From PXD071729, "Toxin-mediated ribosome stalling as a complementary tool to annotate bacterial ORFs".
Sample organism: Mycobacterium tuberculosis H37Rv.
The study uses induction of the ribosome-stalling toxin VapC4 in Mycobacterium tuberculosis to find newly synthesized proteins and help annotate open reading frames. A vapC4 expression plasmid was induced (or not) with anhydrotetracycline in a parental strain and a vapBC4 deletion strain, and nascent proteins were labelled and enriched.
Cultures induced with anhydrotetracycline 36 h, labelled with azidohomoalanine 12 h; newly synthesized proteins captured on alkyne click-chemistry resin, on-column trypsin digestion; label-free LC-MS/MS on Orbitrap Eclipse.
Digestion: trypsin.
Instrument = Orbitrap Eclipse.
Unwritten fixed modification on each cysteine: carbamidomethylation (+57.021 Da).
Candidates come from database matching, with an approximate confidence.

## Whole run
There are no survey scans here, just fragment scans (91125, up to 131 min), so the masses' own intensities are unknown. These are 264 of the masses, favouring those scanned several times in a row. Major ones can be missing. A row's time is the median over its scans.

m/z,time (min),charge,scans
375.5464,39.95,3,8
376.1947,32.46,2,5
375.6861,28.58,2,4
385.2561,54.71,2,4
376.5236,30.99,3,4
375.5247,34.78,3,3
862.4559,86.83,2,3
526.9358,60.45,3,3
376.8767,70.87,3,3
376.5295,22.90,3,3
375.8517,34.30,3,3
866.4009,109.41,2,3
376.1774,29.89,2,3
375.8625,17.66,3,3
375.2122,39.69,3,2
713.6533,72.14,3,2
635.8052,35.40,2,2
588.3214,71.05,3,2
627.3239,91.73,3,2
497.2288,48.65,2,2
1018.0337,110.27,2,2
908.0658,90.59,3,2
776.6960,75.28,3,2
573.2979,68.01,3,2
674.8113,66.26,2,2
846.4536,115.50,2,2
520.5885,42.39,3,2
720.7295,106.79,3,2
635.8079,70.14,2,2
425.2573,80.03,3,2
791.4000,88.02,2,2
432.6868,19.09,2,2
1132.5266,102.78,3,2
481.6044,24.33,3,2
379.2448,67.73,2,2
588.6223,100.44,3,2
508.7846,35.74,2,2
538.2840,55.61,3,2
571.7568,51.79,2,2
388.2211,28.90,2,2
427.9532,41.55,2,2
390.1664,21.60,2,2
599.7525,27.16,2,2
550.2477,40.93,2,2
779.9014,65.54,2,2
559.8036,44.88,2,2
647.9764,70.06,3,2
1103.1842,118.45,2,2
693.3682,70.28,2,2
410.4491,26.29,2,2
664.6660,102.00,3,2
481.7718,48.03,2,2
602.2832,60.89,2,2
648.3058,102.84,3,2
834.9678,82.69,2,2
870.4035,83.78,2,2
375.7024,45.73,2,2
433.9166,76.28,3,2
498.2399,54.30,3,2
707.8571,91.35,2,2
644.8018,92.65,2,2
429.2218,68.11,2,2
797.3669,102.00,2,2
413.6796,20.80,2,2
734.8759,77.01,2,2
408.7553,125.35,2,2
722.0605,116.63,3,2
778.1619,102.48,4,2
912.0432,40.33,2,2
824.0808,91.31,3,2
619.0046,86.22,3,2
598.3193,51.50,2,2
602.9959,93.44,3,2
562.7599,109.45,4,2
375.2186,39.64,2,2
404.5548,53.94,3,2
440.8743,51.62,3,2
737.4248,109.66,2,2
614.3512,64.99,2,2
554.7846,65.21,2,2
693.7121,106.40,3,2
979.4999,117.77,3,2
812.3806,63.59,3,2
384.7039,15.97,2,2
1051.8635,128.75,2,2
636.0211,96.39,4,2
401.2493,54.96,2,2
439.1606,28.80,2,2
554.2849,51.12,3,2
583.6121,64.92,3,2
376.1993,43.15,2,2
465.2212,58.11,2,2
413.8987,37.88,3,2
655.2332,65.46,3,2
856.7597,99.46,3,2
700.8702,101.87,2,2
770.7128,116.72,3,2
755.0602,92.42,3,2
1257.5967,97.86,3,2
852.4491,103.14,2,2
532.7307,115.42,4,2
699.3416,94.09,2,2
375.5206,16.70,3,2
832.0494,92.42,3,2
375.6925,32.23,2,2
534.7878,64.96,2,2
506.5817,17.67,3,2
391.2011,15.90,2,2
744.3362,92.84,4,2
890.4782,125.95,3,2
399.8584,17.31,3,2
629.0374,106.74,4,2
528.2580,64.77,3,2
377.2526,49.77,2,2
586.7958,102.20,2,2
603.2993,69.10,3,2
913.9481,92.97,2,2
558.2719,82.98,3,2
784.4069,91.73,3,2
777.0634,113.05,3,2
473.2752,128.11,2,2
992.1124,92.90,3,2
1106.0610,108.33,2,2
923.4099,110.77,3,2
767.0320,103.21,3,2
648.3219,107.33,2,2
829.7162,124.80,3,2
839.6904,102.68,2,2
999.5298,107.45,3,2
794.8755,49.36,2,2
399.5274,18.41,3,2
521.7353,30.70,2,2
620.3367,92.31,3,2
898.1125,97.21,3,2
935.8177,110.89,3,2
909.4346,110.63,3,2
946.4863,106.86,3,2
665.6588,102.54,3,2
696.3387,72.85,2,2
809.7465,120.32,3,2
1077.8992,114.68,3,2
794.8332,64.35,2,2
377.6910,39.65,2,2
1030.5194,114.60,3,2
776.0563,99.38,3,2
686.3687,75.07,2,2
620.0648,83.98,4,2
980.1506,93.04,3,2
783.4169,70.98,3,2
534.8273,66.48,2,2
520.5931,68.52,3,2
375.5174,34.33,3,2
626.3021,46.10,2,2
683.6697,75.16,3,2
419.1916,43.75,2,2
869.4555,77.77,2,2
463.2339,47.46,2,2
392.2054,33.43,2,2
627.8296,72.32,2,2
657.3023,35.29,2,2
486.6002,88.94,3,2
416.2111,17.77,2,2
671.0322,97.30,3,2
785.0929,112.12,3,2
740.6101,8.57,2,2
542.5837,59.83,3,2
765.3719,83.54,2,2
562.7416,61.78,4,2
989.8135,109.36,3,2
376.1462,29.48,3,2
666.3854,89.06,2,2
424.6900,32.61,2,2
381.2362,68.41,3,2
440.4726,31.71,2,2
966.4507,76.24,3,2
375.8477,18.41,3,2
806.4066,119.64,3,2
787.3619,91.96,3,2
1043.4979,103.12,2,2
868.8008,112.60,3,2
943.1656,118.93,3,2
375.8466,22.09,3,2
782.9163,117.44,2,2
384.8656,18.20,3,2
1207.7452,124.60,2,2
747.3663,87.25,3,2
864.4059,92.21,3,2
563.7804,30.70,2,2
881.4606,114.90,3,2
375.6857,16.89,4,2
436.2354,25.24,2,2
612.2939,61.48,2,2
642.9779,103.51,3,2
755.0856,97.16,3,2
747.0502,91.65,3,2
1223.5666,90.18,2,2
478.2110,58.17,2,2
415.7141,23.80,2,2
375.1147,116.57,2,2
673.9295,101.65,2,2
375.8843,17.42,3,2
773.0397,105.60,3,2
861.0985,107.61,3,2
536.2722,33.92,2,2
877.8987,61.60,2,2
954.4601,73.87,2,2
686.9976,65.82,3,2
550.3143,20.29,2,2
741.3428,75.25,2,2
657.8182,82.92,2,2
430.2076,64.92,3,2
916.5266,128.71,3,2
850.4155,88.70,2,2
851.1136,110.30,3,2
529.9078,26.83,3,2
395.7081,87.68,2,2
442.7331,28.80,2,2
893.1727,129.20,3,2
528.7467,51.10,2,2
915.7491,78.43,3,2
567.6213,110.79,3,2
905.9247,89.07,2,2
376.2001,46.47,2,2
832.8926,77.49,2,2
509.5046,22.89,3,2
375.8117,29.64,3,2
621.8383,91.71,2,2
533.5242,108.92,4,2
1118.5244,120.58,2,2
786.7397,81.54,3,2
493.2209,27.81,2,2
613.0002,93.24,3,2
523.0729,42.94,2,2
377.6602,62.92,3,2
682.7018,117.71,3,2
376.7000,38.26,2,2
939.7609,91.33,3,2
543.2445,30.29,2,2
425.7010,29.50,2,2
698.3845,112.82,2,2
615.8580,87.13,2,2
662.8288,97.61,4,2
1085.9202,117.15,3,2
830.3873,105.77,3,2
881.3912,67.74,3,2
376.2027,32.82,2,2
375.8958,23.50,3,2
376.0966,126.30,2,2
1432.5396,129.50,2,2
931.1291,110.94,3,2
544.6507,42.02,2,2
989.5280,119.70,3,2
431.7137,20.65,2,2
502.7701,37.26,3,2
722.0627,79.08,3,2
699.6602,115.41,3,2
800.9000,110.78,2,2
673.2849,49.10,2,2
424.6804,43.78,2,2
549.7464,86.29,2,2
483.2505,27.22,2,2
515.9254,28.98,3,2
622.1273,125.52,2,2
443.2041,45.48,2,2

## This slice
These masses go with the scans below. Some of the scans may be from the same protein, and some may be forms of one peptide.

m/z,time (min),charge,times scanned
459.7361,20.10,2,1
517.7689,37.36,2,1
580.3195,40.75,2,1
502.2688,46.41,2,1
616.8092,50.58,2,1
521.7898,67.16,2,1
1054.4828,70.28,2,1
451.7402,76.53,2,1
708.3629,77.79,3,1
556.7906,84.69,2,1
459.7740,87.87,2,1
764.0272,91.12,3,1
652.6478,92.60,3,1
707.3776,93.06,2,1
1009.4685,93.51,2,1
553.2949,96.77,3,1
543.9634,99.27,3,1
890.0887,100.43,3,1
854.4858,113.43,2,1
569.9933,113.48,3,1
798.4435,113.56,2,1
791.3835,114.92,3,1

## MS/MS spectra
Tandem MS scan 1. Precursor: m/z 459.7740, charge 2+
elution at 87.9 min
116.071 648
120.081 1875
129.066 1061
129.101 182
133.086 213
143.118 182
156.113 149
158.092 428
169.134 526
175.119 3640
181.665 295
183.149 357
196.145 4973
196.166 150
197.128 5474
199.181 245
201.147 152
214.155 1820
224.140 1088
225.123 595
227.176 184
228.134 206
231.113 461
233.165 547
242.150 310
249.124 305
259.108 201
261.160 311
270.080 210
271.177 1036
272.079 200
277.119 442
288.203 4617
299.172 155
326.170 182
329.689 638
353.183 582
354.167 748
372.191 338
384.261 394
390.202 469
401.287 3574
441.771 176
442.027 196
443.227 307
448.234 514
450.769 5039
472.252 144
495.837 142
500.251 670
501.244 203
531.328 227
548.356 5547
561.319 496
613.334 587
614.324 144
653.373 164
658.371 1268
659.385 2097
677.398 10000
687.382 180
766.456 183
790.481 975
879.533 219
Fragment assignments: y1 +R (175.119) | y2 +I (288.203) | y3 +L (401.287) | y4 +F (548.356) | y5 +E (677.398) | y6 +I (790.481) | b2 +QI (242.150) | y1-NH3 (158.092) | y2-NH3 (271.177) | y3-NH3 (384.261) | y4-NH3 (531.328) | y5-H2O (659.385) | b2-H2O (224.140) | b2-NH3 (225.123) | b3-H2O (353.183) | b3-NH3 (354.167) | b4-H2O (500.251) | b5-H2O (613.334) | b5-NH3 (614.324) | a2 (214.155) | precursor-H2O++ (450.769) | LI-CO internal (199.181) | LI internal (227.176) | FL-CO internal (233.165) | EF-CO internal (249.124) | EF-H2O internal (259.108) | FL internal (261.160) | EF internal (277.119) | IEF-H2O internal (372.191) | IEF internal (390.202) | imm(F) (120.081)
ID: QIEFLIR
Reliability: 99%

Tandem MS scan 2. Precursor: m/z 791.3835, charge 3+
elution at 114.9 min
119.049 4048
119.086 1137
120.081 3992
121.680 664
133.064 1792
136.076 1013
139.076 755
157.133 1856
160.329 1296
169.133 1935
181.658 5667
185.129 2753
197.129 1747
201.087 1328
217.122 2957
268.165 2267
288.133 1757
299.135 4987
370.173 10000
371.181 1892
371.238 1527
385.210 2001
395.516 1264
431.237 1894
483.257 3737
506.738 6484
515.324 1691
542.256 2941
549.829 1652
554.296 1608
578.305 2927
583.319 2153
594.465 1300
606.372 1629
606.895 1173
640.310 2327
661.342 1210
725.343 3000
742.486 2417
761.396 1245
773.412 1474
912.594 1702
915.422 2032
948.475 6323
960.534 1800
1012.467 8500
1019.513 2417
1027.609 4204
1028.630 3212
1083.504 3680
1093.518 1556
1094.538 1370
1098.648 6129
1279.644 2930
Fragment assignments: y5 (431.237) | y6 +F (578.305) | y7 +M(ox) (725.343) | y8 +W(kyn) (915.422) | y9 +P (1012.467) | y9++ (506.738) | y10 +A (1083.504) | y10++ (542.256) | y12 +PV (1279.644) | y12++ (640.310) | b2 +AL (185.129) | b4 +AE (385.210) | b10 (1093.518) | y7-CH4SO (661.342) | y9-CH4SO (948.475) | y10-CH4SO (1019.513) | a2 (157.133) | PVA internal (268.165) | imm(F) (120.081)
ID: ALAEIDEFGFPVAPW(kyn)M(ox)FGAAGR
Reliability: 40%

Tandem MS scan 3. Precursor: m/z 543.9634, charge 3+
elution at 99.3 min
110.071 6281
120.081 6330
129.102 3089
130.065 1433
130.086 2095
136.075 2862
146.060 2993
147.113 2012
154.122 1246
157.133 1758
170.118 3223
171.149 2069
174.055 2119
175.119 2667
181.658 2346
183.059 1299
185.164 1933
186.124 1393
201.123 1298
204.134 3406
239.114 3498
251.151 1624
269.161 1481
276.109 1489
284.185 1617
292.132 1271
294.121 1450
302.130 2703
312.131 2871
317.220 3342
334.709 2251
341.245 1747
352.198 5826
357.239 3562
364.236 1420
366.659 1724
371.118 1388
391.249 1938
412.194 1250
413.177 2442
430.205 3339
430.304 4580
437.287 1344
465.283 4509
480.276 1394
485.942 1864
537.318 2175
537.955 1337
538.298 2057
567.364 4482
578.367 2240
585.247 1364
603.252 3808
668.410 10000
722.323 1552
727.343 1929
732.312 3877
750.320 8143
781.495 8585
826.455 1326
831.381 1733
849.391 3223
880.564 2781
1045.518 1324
Fragment assignments: y1 +K (147.113) | y2 +G (204.134) | y3 +L (317.220) | y4 +L (430.304) | y5 +H (567.364) | y5++ (284.185) | y6 +T (668.410) | y6++ (334.709) | y7 +L (781.495) | y7++ (391.249) | y8 +V (880.564) | y12+++ (485.942) | b3 +SSH (312.131) | b4 +T (413.177) | b5 +W(kyn) (603.252) | b5++ (302.130) | b6 +F (750.320) | b7 +V (849.391) | y1-H2O (129.102) | y1-NH3 (130.086) | y2-H2O (186.124) | b3-H2O (294.121) | b5-H2O (585.247) | b6-H2O (732.312) | b6-H2O++ (366.659) | b7-H2O (831.381) | b9-H2O (1045.518) | a6 (722.323) | precursor-H2O+++ (537.955) | HT internal (239.114) | HL internal (251.151) | TW(kyn) internal (292.132) | LTH internal (352.198) | HLL internal (364.236) | LTHL internal (465.283) | imm(H) (110.071) | imm(F) (120.081)
ID: SSHTW(kyn)FVLTHLLGK
Reliability: 90%

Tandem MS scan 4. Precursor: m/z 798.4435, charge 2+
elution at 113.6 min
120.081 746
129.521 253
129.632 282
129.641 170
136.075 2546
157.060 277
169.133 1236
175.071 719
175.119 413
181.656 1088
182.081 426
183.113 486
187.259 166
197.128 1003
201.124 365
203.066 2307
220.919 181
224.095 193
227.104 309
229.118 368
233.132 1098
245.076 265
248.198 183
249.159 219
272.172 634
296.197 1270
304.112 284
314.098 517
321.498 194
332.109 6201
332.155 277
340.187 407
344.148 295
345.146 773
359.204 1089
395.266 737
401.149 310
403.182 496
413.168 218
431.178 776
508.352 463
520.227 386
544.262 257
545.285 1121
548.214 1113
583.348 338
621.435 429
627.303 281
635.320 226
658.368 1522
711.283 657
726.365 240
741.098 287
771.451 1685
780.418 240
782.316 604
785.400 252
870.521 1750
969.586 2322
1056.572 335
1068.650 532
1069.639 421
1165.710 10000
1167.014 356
Fragment assignments: y1 +R (175.119) | y2 +P (272.172) | y3 +S (359.204) | y4 +W (545.285) | y5 +L (658.368) | y6 +L (771.451) | y7 +V (870.521) | y8 +V (969.586) | y9 +V (1068.650) | y10 +P (1165.710) | b2 +SD (203.066) | b3 +E (332.109) | b4 +V (431.178) | b6 +PV (627.303) | b7 +V (726.365) | b3-H2O (314.098) | b4-H2O (413.168) | a2 (175.071) | a3 (304.112) | a4 (403.182) | VP-CO internal (169.133) | VP internal (197.128) | EV-CO internal (201.124) | EV internal (229.118) | DE internal (245.076) | VPV internal (296.197) | DEV internal (344.148) | VPVV internal (395.266) | PVVVL internal (508.352) | PVVVLL internal (621.435)
ID: SDEVPVVVLLWSPR
Reliability: 99%

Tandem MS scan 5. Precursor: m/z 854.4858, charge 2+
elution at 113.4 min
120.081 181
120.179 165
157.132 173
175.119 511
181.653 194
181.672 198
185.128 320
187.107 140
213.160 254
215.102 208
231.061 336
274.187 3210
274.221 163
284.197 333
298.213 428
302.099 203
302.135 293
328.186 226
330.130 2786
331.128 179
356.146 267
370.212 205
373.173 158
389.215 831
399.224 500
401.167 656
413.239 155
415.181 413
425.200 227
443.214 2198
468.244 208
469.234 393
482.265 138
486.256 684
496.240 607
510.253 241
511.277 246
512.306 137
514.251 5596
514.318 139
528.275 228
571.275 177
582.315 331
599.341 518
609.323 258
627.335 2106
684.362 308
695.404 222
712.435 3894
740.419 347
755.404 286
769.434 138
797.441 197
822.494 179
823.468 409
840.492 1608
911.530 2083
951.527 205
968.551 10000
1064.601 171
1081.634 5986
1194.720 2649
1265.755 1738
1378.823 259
Fragment assignments: y1 +R (175.119) | y2 +V (274.187) | y3 +D (389.215) | y6 +PLI (712.435) | y7 +Q (840.492) | y8 +A (911.530) | y9 +G (968.551) | y10 +L (1081.634) | y11 +I (1194.720) | y12 +A (1265.755) | b2 +DD (231.061) | b3 +V (330.130) | b4 +L (443.214) | b5 +A (514.251) | b6 +I (627.335) | b7 +L (740.419) | b8 +G (797.441) | y6-NH3 (695.404) | y7-NH3 (823.468) | y9-NH3 (951.527) | y10-NH3 (1064.601) | b4-H2O (425.200) | b5-H2O (496.240) | b6-H2O (609.323) | a3 (302.135) | a5 (486.256) | a6 (599.341) | LA-CO internal (157.132) | LA internal (185.128) | DV-CO internal (187.107) | VL internal (213.160) | DV internal (215.102) | VLA internal (284.197) | LAI internal (298.213) | DVL internal (328.186) | DVLA internal (399.224)
ID: DDVLAILGAQPLIDVR
Reliability: 99%

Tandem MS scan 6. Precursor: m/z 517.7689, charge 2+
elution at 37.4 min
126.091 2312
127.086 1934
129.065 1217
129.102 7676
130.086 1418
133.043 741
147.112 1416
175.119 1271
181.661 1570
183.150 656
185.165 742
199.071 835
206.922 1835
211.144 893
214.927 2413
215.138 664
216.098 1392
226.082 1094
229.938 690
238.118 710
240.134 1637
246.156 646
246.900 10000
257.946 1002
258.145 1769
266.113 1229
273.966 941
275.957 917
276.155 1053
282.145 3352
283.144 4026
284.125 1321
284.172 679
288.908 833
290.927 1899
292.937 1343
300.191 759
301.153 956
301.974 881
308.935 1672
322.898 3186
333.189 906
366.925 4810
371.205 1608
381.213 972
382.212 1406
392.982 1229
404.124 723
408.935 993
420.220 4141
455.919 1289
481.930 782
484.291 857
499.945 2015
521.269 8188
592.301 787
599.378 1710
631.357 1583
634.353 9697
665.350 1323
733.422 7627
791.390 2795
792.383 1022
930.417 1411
Fragment assignments: none made
ID: no peptide assigned
A peptide near this m/z would explain some peaks: NECFLSHK (2+, m/z 517.74): y1 (147.112) | y2 (284.172) | y3 (371.205) | b3 (404.124) | y4 (484.291) | y5 (631.357) | y6 (791.390)

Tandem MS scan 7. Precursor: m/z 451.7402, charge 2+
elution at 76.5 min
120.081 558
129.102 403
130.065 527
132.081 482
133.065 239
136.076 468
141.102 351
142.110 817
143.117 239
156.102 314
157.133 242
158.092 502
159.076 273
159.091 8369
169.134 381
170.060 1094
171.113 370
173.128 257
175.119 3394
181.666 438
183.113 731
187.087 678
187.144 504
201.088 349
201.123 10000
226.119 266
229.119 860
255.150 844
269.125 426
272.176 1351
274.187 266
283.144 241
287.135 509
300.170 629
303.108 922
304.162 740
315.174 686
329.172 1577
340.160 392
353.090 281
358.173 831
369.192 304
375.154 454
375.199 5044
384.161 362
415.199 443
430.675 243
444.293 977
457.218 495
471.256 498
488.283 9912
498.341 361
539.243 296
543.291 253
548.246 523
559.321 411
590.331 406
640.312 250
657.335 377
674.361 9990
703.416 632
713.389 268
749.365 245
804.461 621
Fragment assignments: y1 +R (175.119) | y2 +E (304.162) | y3 +A (375.199) | y4 +L (488.283) | y5 +W (674.361) | b2 +DL (229.119) | b3 +W (415.199) | y1-NH3 (158.092) | y2-NH3 (287.135) | y3-NH3 (358.173) | y4-NH3 (471.256) | y5-NH3 (657.335) | y5-NH3++ (329.172) | a2 (201.123) | AE internal (201.088) | LW-CO internal (272.176) | LW internal (300.170) | imm(W) (159.091)
ID: DLWLAER
Reliability: 98%

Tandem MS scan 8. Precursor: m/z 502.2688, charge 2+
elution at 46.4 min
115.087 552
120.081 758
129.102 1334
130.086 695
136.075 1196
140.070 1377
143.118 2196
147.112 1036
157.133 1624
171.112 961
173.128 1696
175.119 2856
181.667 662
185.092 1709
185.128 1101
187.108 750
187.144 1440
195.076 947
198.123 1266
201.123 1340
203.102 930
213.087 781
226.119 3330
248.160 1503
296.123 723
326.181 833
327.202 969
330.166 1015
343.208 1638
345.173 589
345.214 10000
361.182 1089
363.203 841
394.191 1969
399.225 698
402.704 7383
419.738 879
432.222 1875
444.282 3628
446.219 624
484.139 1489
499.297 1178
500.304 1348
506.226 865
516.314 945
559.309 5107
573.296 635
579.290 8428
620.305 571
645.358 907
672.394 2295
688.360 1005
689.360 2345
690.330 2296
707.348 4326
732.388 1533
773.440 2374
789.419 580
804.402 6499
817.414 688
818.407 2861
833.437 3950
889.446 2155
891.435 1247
Fragment assignments: y1 +K (147.112) | y2 +T (248.160) | y3 +P (345.214) | y4 +V (444.282) | y5 +D (559.309) | y6 +L (672.394) | y7 +T (773.440) | y1-H2O (129.102) | y1-NH3 (130.086) | y3-H2O (327.202) | b2-H2O (213.087) | a2 (203.102) | TLD internal (330.166)
ID: ETTLDVPTK
Reliability: 99%

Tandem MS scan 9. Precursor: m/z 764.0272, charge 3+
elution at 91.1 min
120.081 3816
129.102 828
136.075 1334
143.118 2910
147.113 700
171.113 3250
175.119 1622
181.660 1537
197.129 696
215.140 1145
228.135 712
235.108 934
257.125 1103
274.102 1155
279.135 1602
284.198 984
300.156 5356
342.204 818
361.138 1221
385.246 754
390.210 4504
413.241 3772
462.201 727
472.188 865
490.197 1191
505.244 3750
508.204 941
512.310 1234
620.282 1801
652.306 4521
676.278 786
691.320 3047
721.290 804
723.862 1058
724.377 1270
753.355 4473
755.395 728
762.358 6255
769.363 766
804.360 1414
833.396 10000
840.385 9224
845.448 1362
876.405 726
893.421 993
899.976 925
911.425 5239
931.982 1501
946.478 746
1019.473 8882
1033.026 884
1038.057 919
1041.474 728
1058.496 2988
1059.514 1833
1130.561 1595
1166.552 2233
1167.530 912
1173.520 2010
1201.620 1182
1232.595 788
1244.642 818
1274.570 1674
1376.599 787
Fragment assignments: y1 +R (175.119) | y4 +GSA (390.210) | y5 +D (505.244) | y6 +F (652.306) | y7 +T (753.355) | y8 +S (840.385) | y9 +A (911.425) | y10 +F (1058.496) | y11 +D (1173.520) | y12 +T (1274.570) | b2 +AV (171.113) | b3 +E (300.156) | b4 +I (413.241) | b5 +V (512.310) | b12 (1232.595) | y9-H2O (893.421) | y10-NH3 (1041.474) | a2 (143.118) | a4 (385.246) | GQA internal (257.125) | VEI internal (342.204) | imm(F) (120.081)
ID: AVEIVGQAM(ox)TTDFASTFDGSAR
Reliability: 99%
Another precursor seems to contribute: TGDSFWAAADQMAR (2+, m/z 763.84): b3 (274.102) | b4 (361.138) | b5 (508.204) | y5 (620.282) | y6 (691.320) | y7 (762.358) | y8 (833.396) | y9 (1019.473) | y10 (1166.552)

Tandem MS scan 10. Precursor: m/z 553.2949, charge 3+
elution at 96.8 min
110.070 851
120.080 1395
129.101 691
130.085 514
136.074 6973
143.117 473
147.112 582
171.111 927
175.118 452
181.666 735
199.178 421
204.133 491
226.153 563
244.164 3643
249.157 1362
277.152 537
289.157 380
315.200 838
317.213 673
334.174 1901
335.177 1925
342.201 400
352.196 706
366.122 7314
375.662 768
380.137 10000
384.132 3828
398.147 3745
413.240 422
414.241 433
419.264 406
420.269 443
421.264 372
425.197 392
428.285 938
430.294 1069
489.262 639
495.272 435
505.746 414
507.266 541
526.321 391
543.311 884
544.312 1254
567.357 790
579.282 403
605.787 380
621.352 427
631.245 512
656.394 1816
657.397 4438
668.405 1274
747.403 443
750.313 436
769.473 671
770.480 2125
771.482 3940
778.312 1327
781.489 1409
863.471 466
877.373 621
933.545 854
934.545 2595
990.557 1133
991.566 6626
Fragment assignments: y1 +K (147.112) | y2 +G (204.133) | y3 +L (317.213) | y4 +L (430.294) | y5 +H (567.357) | y6 +T (668.405) | y7 +L (781.489) | y12+++ (495.272) | b5 (631.245) | b6 +F (778.312) | b7 +V (877.373) | y1-H2O (129.101) | y1-NH3 (130.085) | b10-H2O++ (605.787) | a6 (750.313) | imm(H) (110.070) | imm(F) (120.080)
ID: SSHTW(diox)FVLTHLLGK
Reliability: 35%

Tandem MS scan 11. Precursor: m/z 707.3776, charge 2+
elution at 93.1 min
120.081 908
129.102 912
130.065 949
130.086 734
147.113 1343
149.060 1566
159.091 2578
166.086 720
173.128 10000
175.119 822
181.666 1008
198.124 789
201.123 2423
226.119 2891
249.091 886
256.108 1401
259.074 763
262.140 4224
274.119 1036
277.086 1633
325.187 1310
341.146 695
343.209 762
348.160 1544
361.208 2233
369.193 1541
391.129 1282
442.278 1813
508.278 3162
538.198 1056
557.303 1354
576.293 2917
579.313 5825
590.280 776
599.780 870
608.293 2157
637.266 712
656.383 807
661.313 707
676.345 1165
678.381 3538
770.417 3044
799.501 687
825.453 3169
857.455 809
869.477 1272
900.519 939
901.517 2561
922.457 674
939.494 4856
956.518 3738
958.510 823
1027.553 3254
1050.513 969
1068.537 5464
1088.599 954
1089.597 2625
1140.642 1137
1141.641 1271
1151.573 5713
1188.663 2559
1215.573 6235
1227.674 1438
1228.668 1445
Fragment assignments: y1 +R (175.119) | y3 +AP (343.209) | y4 +V (442.278) | y5 +D (557.303) | y7 +NV (770.417) | y8 +V (869.477) | y9 +S (956.518) | y10 +A (1027.553) | y11 +L (1140.642) | y12 +S (1227.674) | b2 +WS (274.119) | b8 (857.455) | y9-NH3 (939.494) | b2-H2O (256.108) | b3-H2O (369.193) | imm(W) (159.091) | y11 M+1 (1141.641) | y12 M+1 (1228.668)
ID: WSLASVNVDVAPR
Reliability: 99%
Another precursor seems to contribute: TVM(ox)ENFVAFVDK (2+, m/z 708.35): y1 (147.113) | b2 (201.123) | y2 (262.140) | b3 (348.160) | y3 (361.208) | y4 (508.278) | y5 (579.313) | y6 (678.381) | y7 (825.453) | y9 (1068.537) | y10 (1215.573)

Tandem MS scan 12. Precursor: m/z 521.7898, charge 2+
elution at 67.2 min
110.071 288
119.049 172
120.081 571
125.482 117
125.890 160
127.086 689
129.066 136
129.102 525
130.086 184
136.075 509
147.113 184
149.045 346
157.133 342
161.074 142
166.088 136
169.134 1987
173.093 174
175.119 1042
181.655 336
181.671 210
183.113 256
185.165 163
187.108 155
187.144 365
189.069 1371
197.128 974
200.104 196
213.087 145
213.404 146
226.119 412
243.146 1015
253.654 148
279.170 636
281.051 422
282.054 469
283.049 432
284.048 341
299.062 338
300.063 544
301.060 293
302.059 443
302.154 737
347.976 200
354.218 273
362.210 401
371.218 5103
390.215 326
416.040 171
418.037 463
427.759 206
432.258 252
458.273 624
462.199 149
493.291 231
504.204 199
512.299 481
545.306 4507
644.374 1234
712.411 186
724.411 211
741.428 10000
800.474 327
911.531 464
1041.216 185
Fragment assignments: y1 +R (175.119) | y4 +SPV (458.273) | y5 +S (545.306) | y6 +V (644.374) | y7 +P (741.428) | y7++ (371.218) | y8++ +I (427.759) | y9 +G (911.531) | b2 +MG (189.069) | b3 +I (302.154) | y3-NH3 (354.218) | y7-H2O++ (362.210) | a2 (161.074) | PV-CO internal (169.134) | VS internal (187.108) | PV internal (197.128)
ID: MGIPVSSPVR
Reliability: 99%

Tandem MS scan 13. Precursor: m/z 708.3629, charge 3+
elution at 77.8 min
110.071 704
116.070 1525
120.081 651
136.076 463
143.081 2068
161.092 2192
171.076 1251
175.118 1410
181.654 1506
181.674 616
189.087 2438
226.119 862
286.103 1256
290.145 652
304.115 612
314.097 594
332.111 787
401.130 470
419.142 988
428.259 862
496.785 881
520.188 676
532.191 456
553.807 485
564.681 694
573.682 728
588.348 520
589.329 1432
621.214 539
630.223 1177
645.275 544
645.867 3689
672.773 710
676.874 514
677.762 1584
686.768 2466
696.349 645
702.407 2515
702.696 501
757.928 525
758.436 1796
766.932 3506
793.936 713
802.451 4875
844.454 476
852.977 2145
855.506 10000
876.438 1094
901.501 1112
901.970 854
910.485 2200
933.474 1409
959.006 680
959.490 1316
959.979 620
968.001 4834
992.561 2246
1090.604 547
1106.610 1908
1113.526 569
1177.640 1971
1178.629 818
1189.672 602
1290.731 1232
Fragment assignments: y1 +R (175.118) | y5 (588.348) | y8 +PAV (855.506) | y8++ (428.259) | y9 +H (992.561) | y9++ (496.785) | y10 +N (1106.610) | y10++ (553.807) | y11 +A (1177.640) | y11++ (589.329) | y12 +L (1290.731) | y12++ (645.867) | y13++ +I (702.407) | y14++ +E (766.932) | y15++ +A (802.451) | y16++ +T (852.977) | y17++ +D (910.485) | y18++ +D (968.001) | b2 +ST (189.087) | b3 +D (304.115) | b4 +D (419.142) | b5 +T (520.188) | y14-H2O++ (757.928) | y15-NH3++ (793.936) | y16-NH3++ (844.454) | y17-NH3++ (901.970) | y18-H2O++ (959.006) | y18-NH3++ (959.490) | b2-H2O (171.076) | b3-H2O (286.103) | b4-H2O (401.130) | a2 (161.092) | precursor-NH3+++ (702.696) | TDD-H2O internal (314.097) | TDD internal (332.111) | imm(H) (110.071)
ID: STDDTAEILANHPAVTNVVR
Reliability: 99%

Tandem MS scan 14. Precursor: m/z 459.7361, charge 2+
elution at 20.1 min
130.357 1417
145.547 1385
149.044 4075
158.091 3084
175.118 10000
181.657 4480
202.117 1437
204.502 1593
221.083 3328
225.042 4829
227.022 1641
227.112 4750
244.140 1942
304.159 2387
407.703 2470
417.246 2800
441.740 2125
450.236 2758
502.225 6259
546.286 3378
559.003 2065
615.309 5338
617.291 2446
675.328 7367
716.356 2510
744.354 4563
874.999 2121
Fragment assignments: y1 +R (175.118) | y2 +E (304.159) | y3 +L (417.246) | y4 +E (546.286) | y5 +E (675.328) | b2 +SR (244.140) | b4 +EE (502.225) | b5 +L (615.309) | b6 +E (744.354) | y1-NH3 (158.091) | y6-NH3++ (407.703) | b2-NH3 (227.112) | a6 (716.356)
ID: SREELER
Reliability: 99%

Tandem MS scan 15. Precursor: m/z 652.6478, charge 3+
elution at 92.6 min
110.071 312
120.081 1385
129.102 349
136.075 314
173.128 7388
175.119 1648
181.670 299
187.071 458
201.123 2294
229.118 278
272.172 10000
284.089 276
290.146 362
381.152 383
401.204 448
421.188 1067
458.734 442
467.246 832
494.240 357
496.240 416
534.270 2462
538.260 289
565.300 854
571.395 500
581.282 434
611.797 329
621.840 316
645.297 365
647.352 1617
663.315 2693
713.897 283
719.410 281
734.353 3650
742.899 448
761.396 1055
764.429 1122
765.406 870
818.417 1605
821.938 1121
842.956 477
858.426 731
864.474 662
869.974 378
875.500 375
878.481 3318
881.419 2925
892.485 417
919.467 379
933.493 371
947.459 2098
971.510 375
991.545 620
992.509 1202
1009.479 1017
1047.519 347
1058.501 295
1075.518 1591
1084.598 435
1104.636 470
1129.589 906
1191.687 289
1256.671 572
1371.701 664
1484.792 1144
Fragment assignments: y1 +R (175.119) | y2 +D (290.146) | y3 +M (421.188) | y5 +EL (663.315) | y6 +A (734.353) | y7 +F (881.419) | y8 +Q (1009.479) | b4 (534.270) | b5 +I (647.352) | b6 +N (761.396) | b7 +G (818.417) | b8 +E (947.459) | b9 +Q (1075.518) | b9++ (538.260) | b10++ +F (611.797) | y5-H2O (645.297) | y8-H2O++ (496.240) | b2-NH3++ (120.081) | b9-NH3 (1058.501) | a8 (919.467) | a9 (1047.519) | imm(Y) (136.075)
ID: VRDYINGEQFAELMDR
Reliability: 99%
Another precursor seems to contribute: TVLDTALLHQVIAGHDPR (3+, m/z 652.69): b2 (201.123) | y2 (272.172) | y5 (581.282) | y7 (765.406) | y8 (864.474) | y10 (1129.589)

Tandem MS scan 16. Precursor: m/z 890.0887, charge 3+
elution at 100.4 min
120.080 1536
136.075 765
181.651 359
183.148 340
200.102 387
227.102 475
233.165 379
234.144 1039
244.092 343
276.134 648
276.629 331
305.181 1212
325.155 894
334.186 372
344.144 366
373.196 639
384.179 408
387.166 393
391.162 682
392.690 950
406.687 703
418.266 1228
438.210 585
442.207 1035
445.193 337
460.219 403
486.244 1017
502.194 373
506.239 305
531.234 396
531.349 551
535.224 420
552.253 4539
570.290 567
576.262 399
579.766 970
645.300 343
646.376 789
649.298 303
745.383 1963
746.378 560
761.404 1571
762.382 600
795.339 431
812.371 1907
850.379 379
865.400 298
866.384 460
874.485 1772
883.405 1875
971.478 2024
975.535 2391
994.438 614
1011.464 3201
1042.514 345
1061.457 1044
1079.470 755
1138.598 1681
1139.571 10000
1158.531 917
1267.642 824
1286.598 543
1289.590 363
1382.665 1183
Fragment assignments: y2 +SK (234.144) | y3 +A (305.181) | y4 +L (418.266) | y5 +I (531.349) | y6 +D (646.376) | y7 +D (761.404) | y8 +L (874.485) | y9 +T (975.535) | y10 +Y (1138.598) | y11 +E (1267.642) | y12 +D (1382.665) | b4 (438.210) | b5 +N (552.253) | b5++ (276.629) | b6 +P (649.298) | b6++ (325.155) | b7 +Y (812.371) | b7++ (406.687) | b8 +A (883.405) | b8++ (442.207) | b9 +Q (1011.464) | b9++ (506.239) | b10 +F (1158.531) | b10++ (579.766) | b11 +Q (1286.598) | b5-NH3 (535.224) | b7-NH3 (795.339) | b8-H2O (865.400) | b8-NH3 (866.384) | b9-NH3 (994.438) | AQ internal (200.102) | QD internal (244.092) | QF internal (276.134) | LDD internal (344.144) | FQD internal (391.162) | TLDD internal (445.193) | PYAQ internal (460.219) | imm(F) (120.080) | imm(Y) (136.075)
ID: HSVNNPYAQFQDEYTLDDILASK
Reliability: 99%

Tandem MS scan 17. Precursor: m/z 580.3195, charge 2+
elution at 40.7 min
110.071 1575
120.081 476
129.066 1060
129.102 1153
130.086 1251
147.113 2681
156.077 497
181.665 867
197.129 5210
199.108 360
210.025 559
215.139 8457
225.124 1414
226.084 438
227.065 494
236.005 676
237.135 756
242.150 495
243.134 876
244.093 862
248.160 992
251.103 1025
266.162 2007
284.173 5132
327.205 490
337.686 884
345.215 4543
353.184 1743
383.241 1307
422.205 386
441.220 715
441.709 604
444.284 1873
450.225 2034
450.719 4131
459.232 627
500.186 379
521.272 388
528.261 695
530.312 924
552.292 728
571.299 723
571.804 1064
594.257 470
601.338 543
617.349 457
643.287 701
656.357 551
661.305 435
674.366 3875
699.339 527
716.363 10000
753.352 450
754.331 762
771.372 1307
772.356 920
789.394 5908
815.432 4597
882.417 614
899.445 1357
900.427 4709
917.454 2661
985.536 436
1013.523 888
Compared with scan 8, the neutral mass is about 156.10 Da heavier. Shared peaks include that scan's y1, y2, y3 and y4.
Fragment assignments: y1 +K (147.113) | y2 +T (248.160) | y3 +P (345.215) | y4 +V (444.284) | b5 (601.338) | b6 +D (716.363) | b7 +V (815.432) | b9 +PT (1013.523) | y1-H2O (129.102) | y1-NH3 (130.086) | y3-H2O (327.205) | y9-H2O (985.536) | b6-NH3 (699.339) | precursor-NH3++ (571.804)
ID: RETTLDVPTK
Reliability: 99%
Another precursor seems to contribute: EIQDGSFVHK (2+, m/z 580.29): b2 (243.134) | y2 (284.173) | y3 (383.241) | y4 (530.312) | y6 (674.366) | y7 (789.394) | y8 (917.454)

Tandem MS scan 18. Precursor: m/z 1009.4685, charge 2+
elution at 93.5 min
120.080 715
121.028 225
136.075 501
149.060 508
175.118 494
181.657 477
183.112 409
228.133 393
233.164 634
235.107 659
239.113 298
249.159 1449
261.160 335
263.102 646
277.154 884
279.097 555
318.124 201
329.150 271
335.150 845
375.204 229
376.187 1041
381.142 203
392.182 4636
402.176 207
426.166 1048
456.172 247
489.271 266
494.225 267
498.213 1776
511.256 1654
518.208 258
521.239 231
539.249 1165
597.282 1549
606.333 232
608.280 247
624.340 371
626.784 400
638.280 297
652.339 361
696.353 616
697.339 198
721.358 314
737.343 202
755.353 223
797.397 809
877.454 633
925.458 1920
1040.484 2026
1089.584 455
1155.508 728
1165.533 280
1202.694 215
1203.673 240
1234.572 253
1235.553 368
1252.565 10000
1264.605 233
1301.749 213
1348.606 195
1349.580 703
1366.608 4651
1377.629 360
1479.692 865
Fragment assignments: y1 +R (175.118) | y2 +C (335.150) | y3 +Y (498.213) | y4 +V (597.282) | y5 +V (696.353) | y6 +T (797.397) | y7 +Q (925.458) | y8 +D (1040.484) | y9 +D (1155.508) | y10 +P (1252.565) | y10++ (626.784) | y11 +N (1366.608) | y12 +I (1479.692) | b2 +LY (277.154) | b3 +D (392.182) | b4 +F (539.249) | b5 +I (652.339) | y2-NH3 (318.124) | y11-H2O (1348.606) | y11-NH3 (1349.580) | b4-H2O (521.239) | a2 (249.159) | a4 (511.256) | a5 (624.340) | IN internal (228.133) | FI-CO internal (233.164) | DF-CO internal (235.107) | FI internal (261.160) | DF internal (263.102) | YD internal (279.097) | FIN internal (375.204) | DFI internal (376.187) | YDF internal (426.166) | PDDQ internal (456.172) | imm(F) (120.080) | imm(Y) (136.075)
ID: LYDFINPDDQTVVYCR
Reliability: 99%

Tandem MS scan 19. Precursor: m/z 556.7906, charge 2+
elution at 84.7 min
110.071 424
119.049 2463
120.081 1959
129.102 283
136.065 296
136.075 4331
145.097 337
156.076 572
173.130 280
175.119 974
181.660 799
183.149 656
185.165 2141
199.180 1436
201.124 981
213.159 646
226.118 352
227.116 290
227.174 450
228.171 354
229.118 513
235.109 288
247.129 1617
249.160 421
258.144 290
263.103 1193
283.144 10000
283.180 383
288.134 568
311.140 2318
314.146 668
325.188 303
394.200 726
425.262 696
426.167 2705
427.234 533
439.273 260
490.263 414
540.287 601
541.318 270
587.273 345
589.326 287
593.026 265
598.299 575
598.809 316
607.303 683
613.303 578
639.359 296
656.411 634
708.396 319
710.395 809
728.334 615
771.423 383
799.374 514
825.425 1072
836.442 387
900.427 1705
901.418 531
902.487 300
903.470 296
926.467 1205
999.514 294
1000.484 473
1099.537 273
Fragment assignments: y1 +H (156.076) | y2 +A (227.116) | y3 +S (314.146) | y4 +L (427.234) | y5 +W (613.303) | y6 +D (728.334) | y7 +A (799.374) | y8 +T (900.427) | b2 +LV (213.159) | a2 (185.165) | imm(H) (110.071)
ID: LVTADWLSAH
Reliability: 90%

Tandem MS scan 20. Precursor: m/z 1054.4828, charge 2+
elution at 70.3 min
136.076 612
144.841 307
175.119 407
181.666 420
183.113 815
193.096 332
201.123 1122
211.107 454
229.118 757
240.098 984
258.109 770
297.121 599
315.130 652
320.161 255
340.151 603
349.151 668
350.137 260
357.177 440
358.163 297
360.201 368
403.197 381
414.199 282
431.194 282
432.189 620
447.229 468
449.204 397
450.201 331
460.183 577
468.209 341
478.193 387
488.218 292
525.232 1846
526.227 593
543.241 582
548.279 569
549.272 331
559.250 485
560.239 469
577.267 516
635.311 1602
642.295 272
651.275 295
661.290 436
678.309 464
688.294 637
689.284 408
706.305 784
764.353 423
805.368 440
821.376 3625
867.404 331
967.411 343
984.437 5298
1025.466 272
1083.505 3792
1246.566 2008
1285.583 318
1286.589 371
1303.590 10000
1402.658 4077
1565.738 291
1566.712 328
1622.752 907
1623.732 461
Fragment assignments: y1 +R (175.119) | y3 +GQ (360.201) | y4 +S (447.229) | y5 +T (548.279) | y6 +S (635.311) | y7 +E (764.353) | y8 +G (821.376) | y9 +Y (984.437) | y10 +V (1083.505) | y11 +Y (1246.566) | y12 +G (1303.590) | y13 +V (1402.658) | y15 +GY (1622.752) | b2 +EV (229.118) | b3 +E (358.163) | b5 +QG (543.241) | b6 +Y (706.305) | b7 +V (805.368) | b9 +GY (1025.466) | y9-NH3 (967.411) | y12-H2O (1285.583) | b2-H2O (211.107) | b3-H2O (340.151) | b4-H2O (468.209) | b5-H2O (525.232) | b6-H2O (688.294) | b6-NH3 (689.284) | a2 (201.123) | a6 (678.309) | EQ-H2O internal (240.098) | EQ internal (258.109) | EQG-H2O internal (297.121) | EQG internal (315.130) | GYV internal (320.161) | QGY internal (349.151) | YGE internal (350.137) | VEQ internal (357.177) | VEQG internal (414.199) | VYGE internal (449.204) | EQGY internal (478.193) | imm(Y) (136.076) | y12-H2O M+1 (1286.589)
ID: EVEQGYVGYVYGESTSGQR
Reliability: 99%

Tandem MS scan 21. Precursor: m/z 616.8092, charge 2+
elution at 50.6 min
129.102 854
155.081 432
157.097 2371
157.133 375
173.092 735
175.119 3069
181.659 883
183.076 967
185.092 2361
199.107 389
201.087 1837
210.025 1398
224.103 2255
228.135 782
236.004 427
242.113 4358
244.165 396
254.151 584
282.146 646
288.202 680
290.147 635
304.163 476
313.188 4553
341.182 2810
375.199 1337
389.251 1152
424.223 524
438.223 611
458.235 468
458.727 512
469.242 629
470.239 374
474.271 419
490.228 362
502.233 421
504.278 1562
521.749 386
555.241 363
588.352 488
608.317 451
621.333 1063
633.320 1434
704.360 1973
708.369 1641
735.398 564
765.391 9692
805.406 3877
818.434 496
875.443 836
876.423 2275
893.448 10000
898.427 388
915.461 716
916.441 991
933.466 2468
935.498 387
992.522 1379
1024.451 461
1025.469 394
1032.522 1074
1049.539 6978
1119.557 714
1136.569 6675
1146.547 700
Fragment assignments: y1 +R (175.119) | y2 +L (288.202) | y4 +SE (504.278) | y5 +E (633.320) | y6 +A (704.360) | y7 +T (805.406) | y8 +Q (933.466) | b2 +EA (201.087) | y8-H2O (915.461) | y8-NH3 (916.441) | y8-H2O++ (458.235) | y8-NH3++ (458.727) | b2-H2O (183.076) | b3-H2O (282.146) | a2 (173.092)
ID: EAVQTAESELR
Reliability: 99%

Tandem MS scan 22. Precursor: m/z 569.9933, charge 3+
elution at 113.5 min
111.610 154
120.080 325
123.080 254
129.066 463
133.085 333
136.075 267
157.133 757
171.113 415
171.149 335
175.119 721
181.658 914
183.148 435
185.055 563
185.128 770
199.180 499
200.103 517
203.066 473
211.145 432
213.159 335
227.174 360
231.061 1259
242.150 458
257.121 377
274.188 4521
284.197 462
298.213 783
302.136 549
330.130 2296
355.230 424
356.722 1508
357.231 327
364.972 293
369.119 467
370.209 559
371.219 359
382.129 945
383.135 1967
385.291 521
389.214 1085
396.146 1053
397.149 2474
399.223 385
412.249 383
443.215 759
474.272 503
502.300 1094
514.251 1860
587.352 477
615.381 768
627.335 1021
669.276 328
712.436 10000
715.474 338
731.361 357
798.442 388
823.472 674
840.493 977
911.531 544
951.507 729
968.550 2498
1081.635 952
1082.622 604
The same neutral mass as scan 5, at another charge and at about the same time. Recurring here: scan 5's y1, y2, y3, y6, y7, y8, y9 and y10.
Fragment assignments: y1 +R (175.119) | y2 +V (274.188) | y3 +D (389.214) | y4 +I (502.300) | y5 +L (615.381) | y6 +P (712.436) | y6++ (356.722) | y7 +Q (840.493) | y8 +A (911.531) | y9 +G (968.550) | y10 +L (1081.635) | b2 +DD (231.061) | b3 +V (330.130) | b4 +L (443.215) | b5 +A (514.251) | b6 +I (627.335) | y7-NH3 (823.472) | a2 (203.066) | a3 (302.136) | GA internal (129.066) | LA-CO internal (157.133) | LG internal (171.113) | PL-CO internal (183.148) | LA internal (185.128) | IL-CO internal (199.180) | AQ internal (200.103) | PL internal (211.145) | VL internal (213.159) | IL internal (227.174) | LGA internal (242.150) | VLA internal (284.197) | LAI internal (298.213) | LGAQ internal (370.209) | DVLA internal (399.223)
ID: DDVLAILGAQPLIDVR
Reliability: 99%

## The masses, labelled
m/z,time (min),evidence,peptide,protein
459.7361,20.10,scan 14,SREELER,sseA
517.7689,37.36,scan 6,not assigned,-
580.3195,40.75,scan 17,RETTLDVPTK,sseA
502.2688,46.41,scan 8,ETTLDVPTK,sseA
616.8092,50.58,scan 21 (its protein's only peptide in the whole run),EAVQTAESELR,Uncharacterized protein (I6Y9Z5) (rests on one peptide)
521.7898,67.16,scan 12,MGIPVSSPVR,manA
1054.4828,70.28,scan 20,EVEQGYVGYVYGESTSGQR,ltp1
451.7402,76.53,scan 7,DLWLAER,sseA
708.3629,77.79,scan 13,STDDTAEILANHPAVTNVVR,Rv3786c (or a close relative)
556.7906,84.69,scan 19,LVTADWLSAH,sseA
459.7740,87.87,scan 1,QIEFLIR,Rv1324
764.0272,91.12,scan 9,AVEIVGQAM(ox)TTDFASTFDGSAR,ltp1
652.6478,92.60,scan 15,VRDYINGEQFAELMDR,sseA
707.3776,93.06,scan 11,WSLASVNVDVAPR,Rv1324
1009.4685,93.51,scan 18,LYDFINPDDQTVVYCR,sseA
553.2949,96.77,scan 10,SSHTW(diox)FVLTHLLGK (only a guess),"sseA, if the peptide is right"
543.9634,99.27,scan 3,SSHTW(kyn)FVLTHLLGK,sseA
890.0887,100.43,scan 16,HSVNNPYAQFQDEYTLDDILASK,ltp1
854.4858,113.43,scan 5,DDVLAILGAQPLIDVR,sseA
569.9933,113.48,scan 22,DDVLAILGAQPLIDVR,sseA
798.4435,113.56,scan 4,SDEVPVVVLLWSPR,Rv1324
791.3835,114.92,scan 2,ALAEIDEFGFPVAPW(kyn)M(ox)FGAAGR (only a guess),"ltp1, if the peptide is right"

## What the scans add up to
- Scans 1, 4 and 11: 3 peptides of Uncharacterized protein Rv1324 (Rv1324, P9WG61). These scans cover residues 61-74, 96-108 and 211-217 of its 304 residues.
- Scans 3, 5, 7, 8, 14, 15, 17, 18, 19 and 22: 9 peptides of Putative thiosulfate sulfurtransferase SseA (sseA, P9WHF7). These scans cover residues 20-29, 69-84, 127-143, 163-178, 224-246 and 251-264 of its 297 residues. Scan 10 may belong here too.
- Scans 9, 16 and 20: 3 peptides of propanoyl-CoA C-acyltransferase (ltp1, O33332). These scans cover residues 52-70, 185-207 and 245-266 of its 401 residues. Scan 2 may belong here too.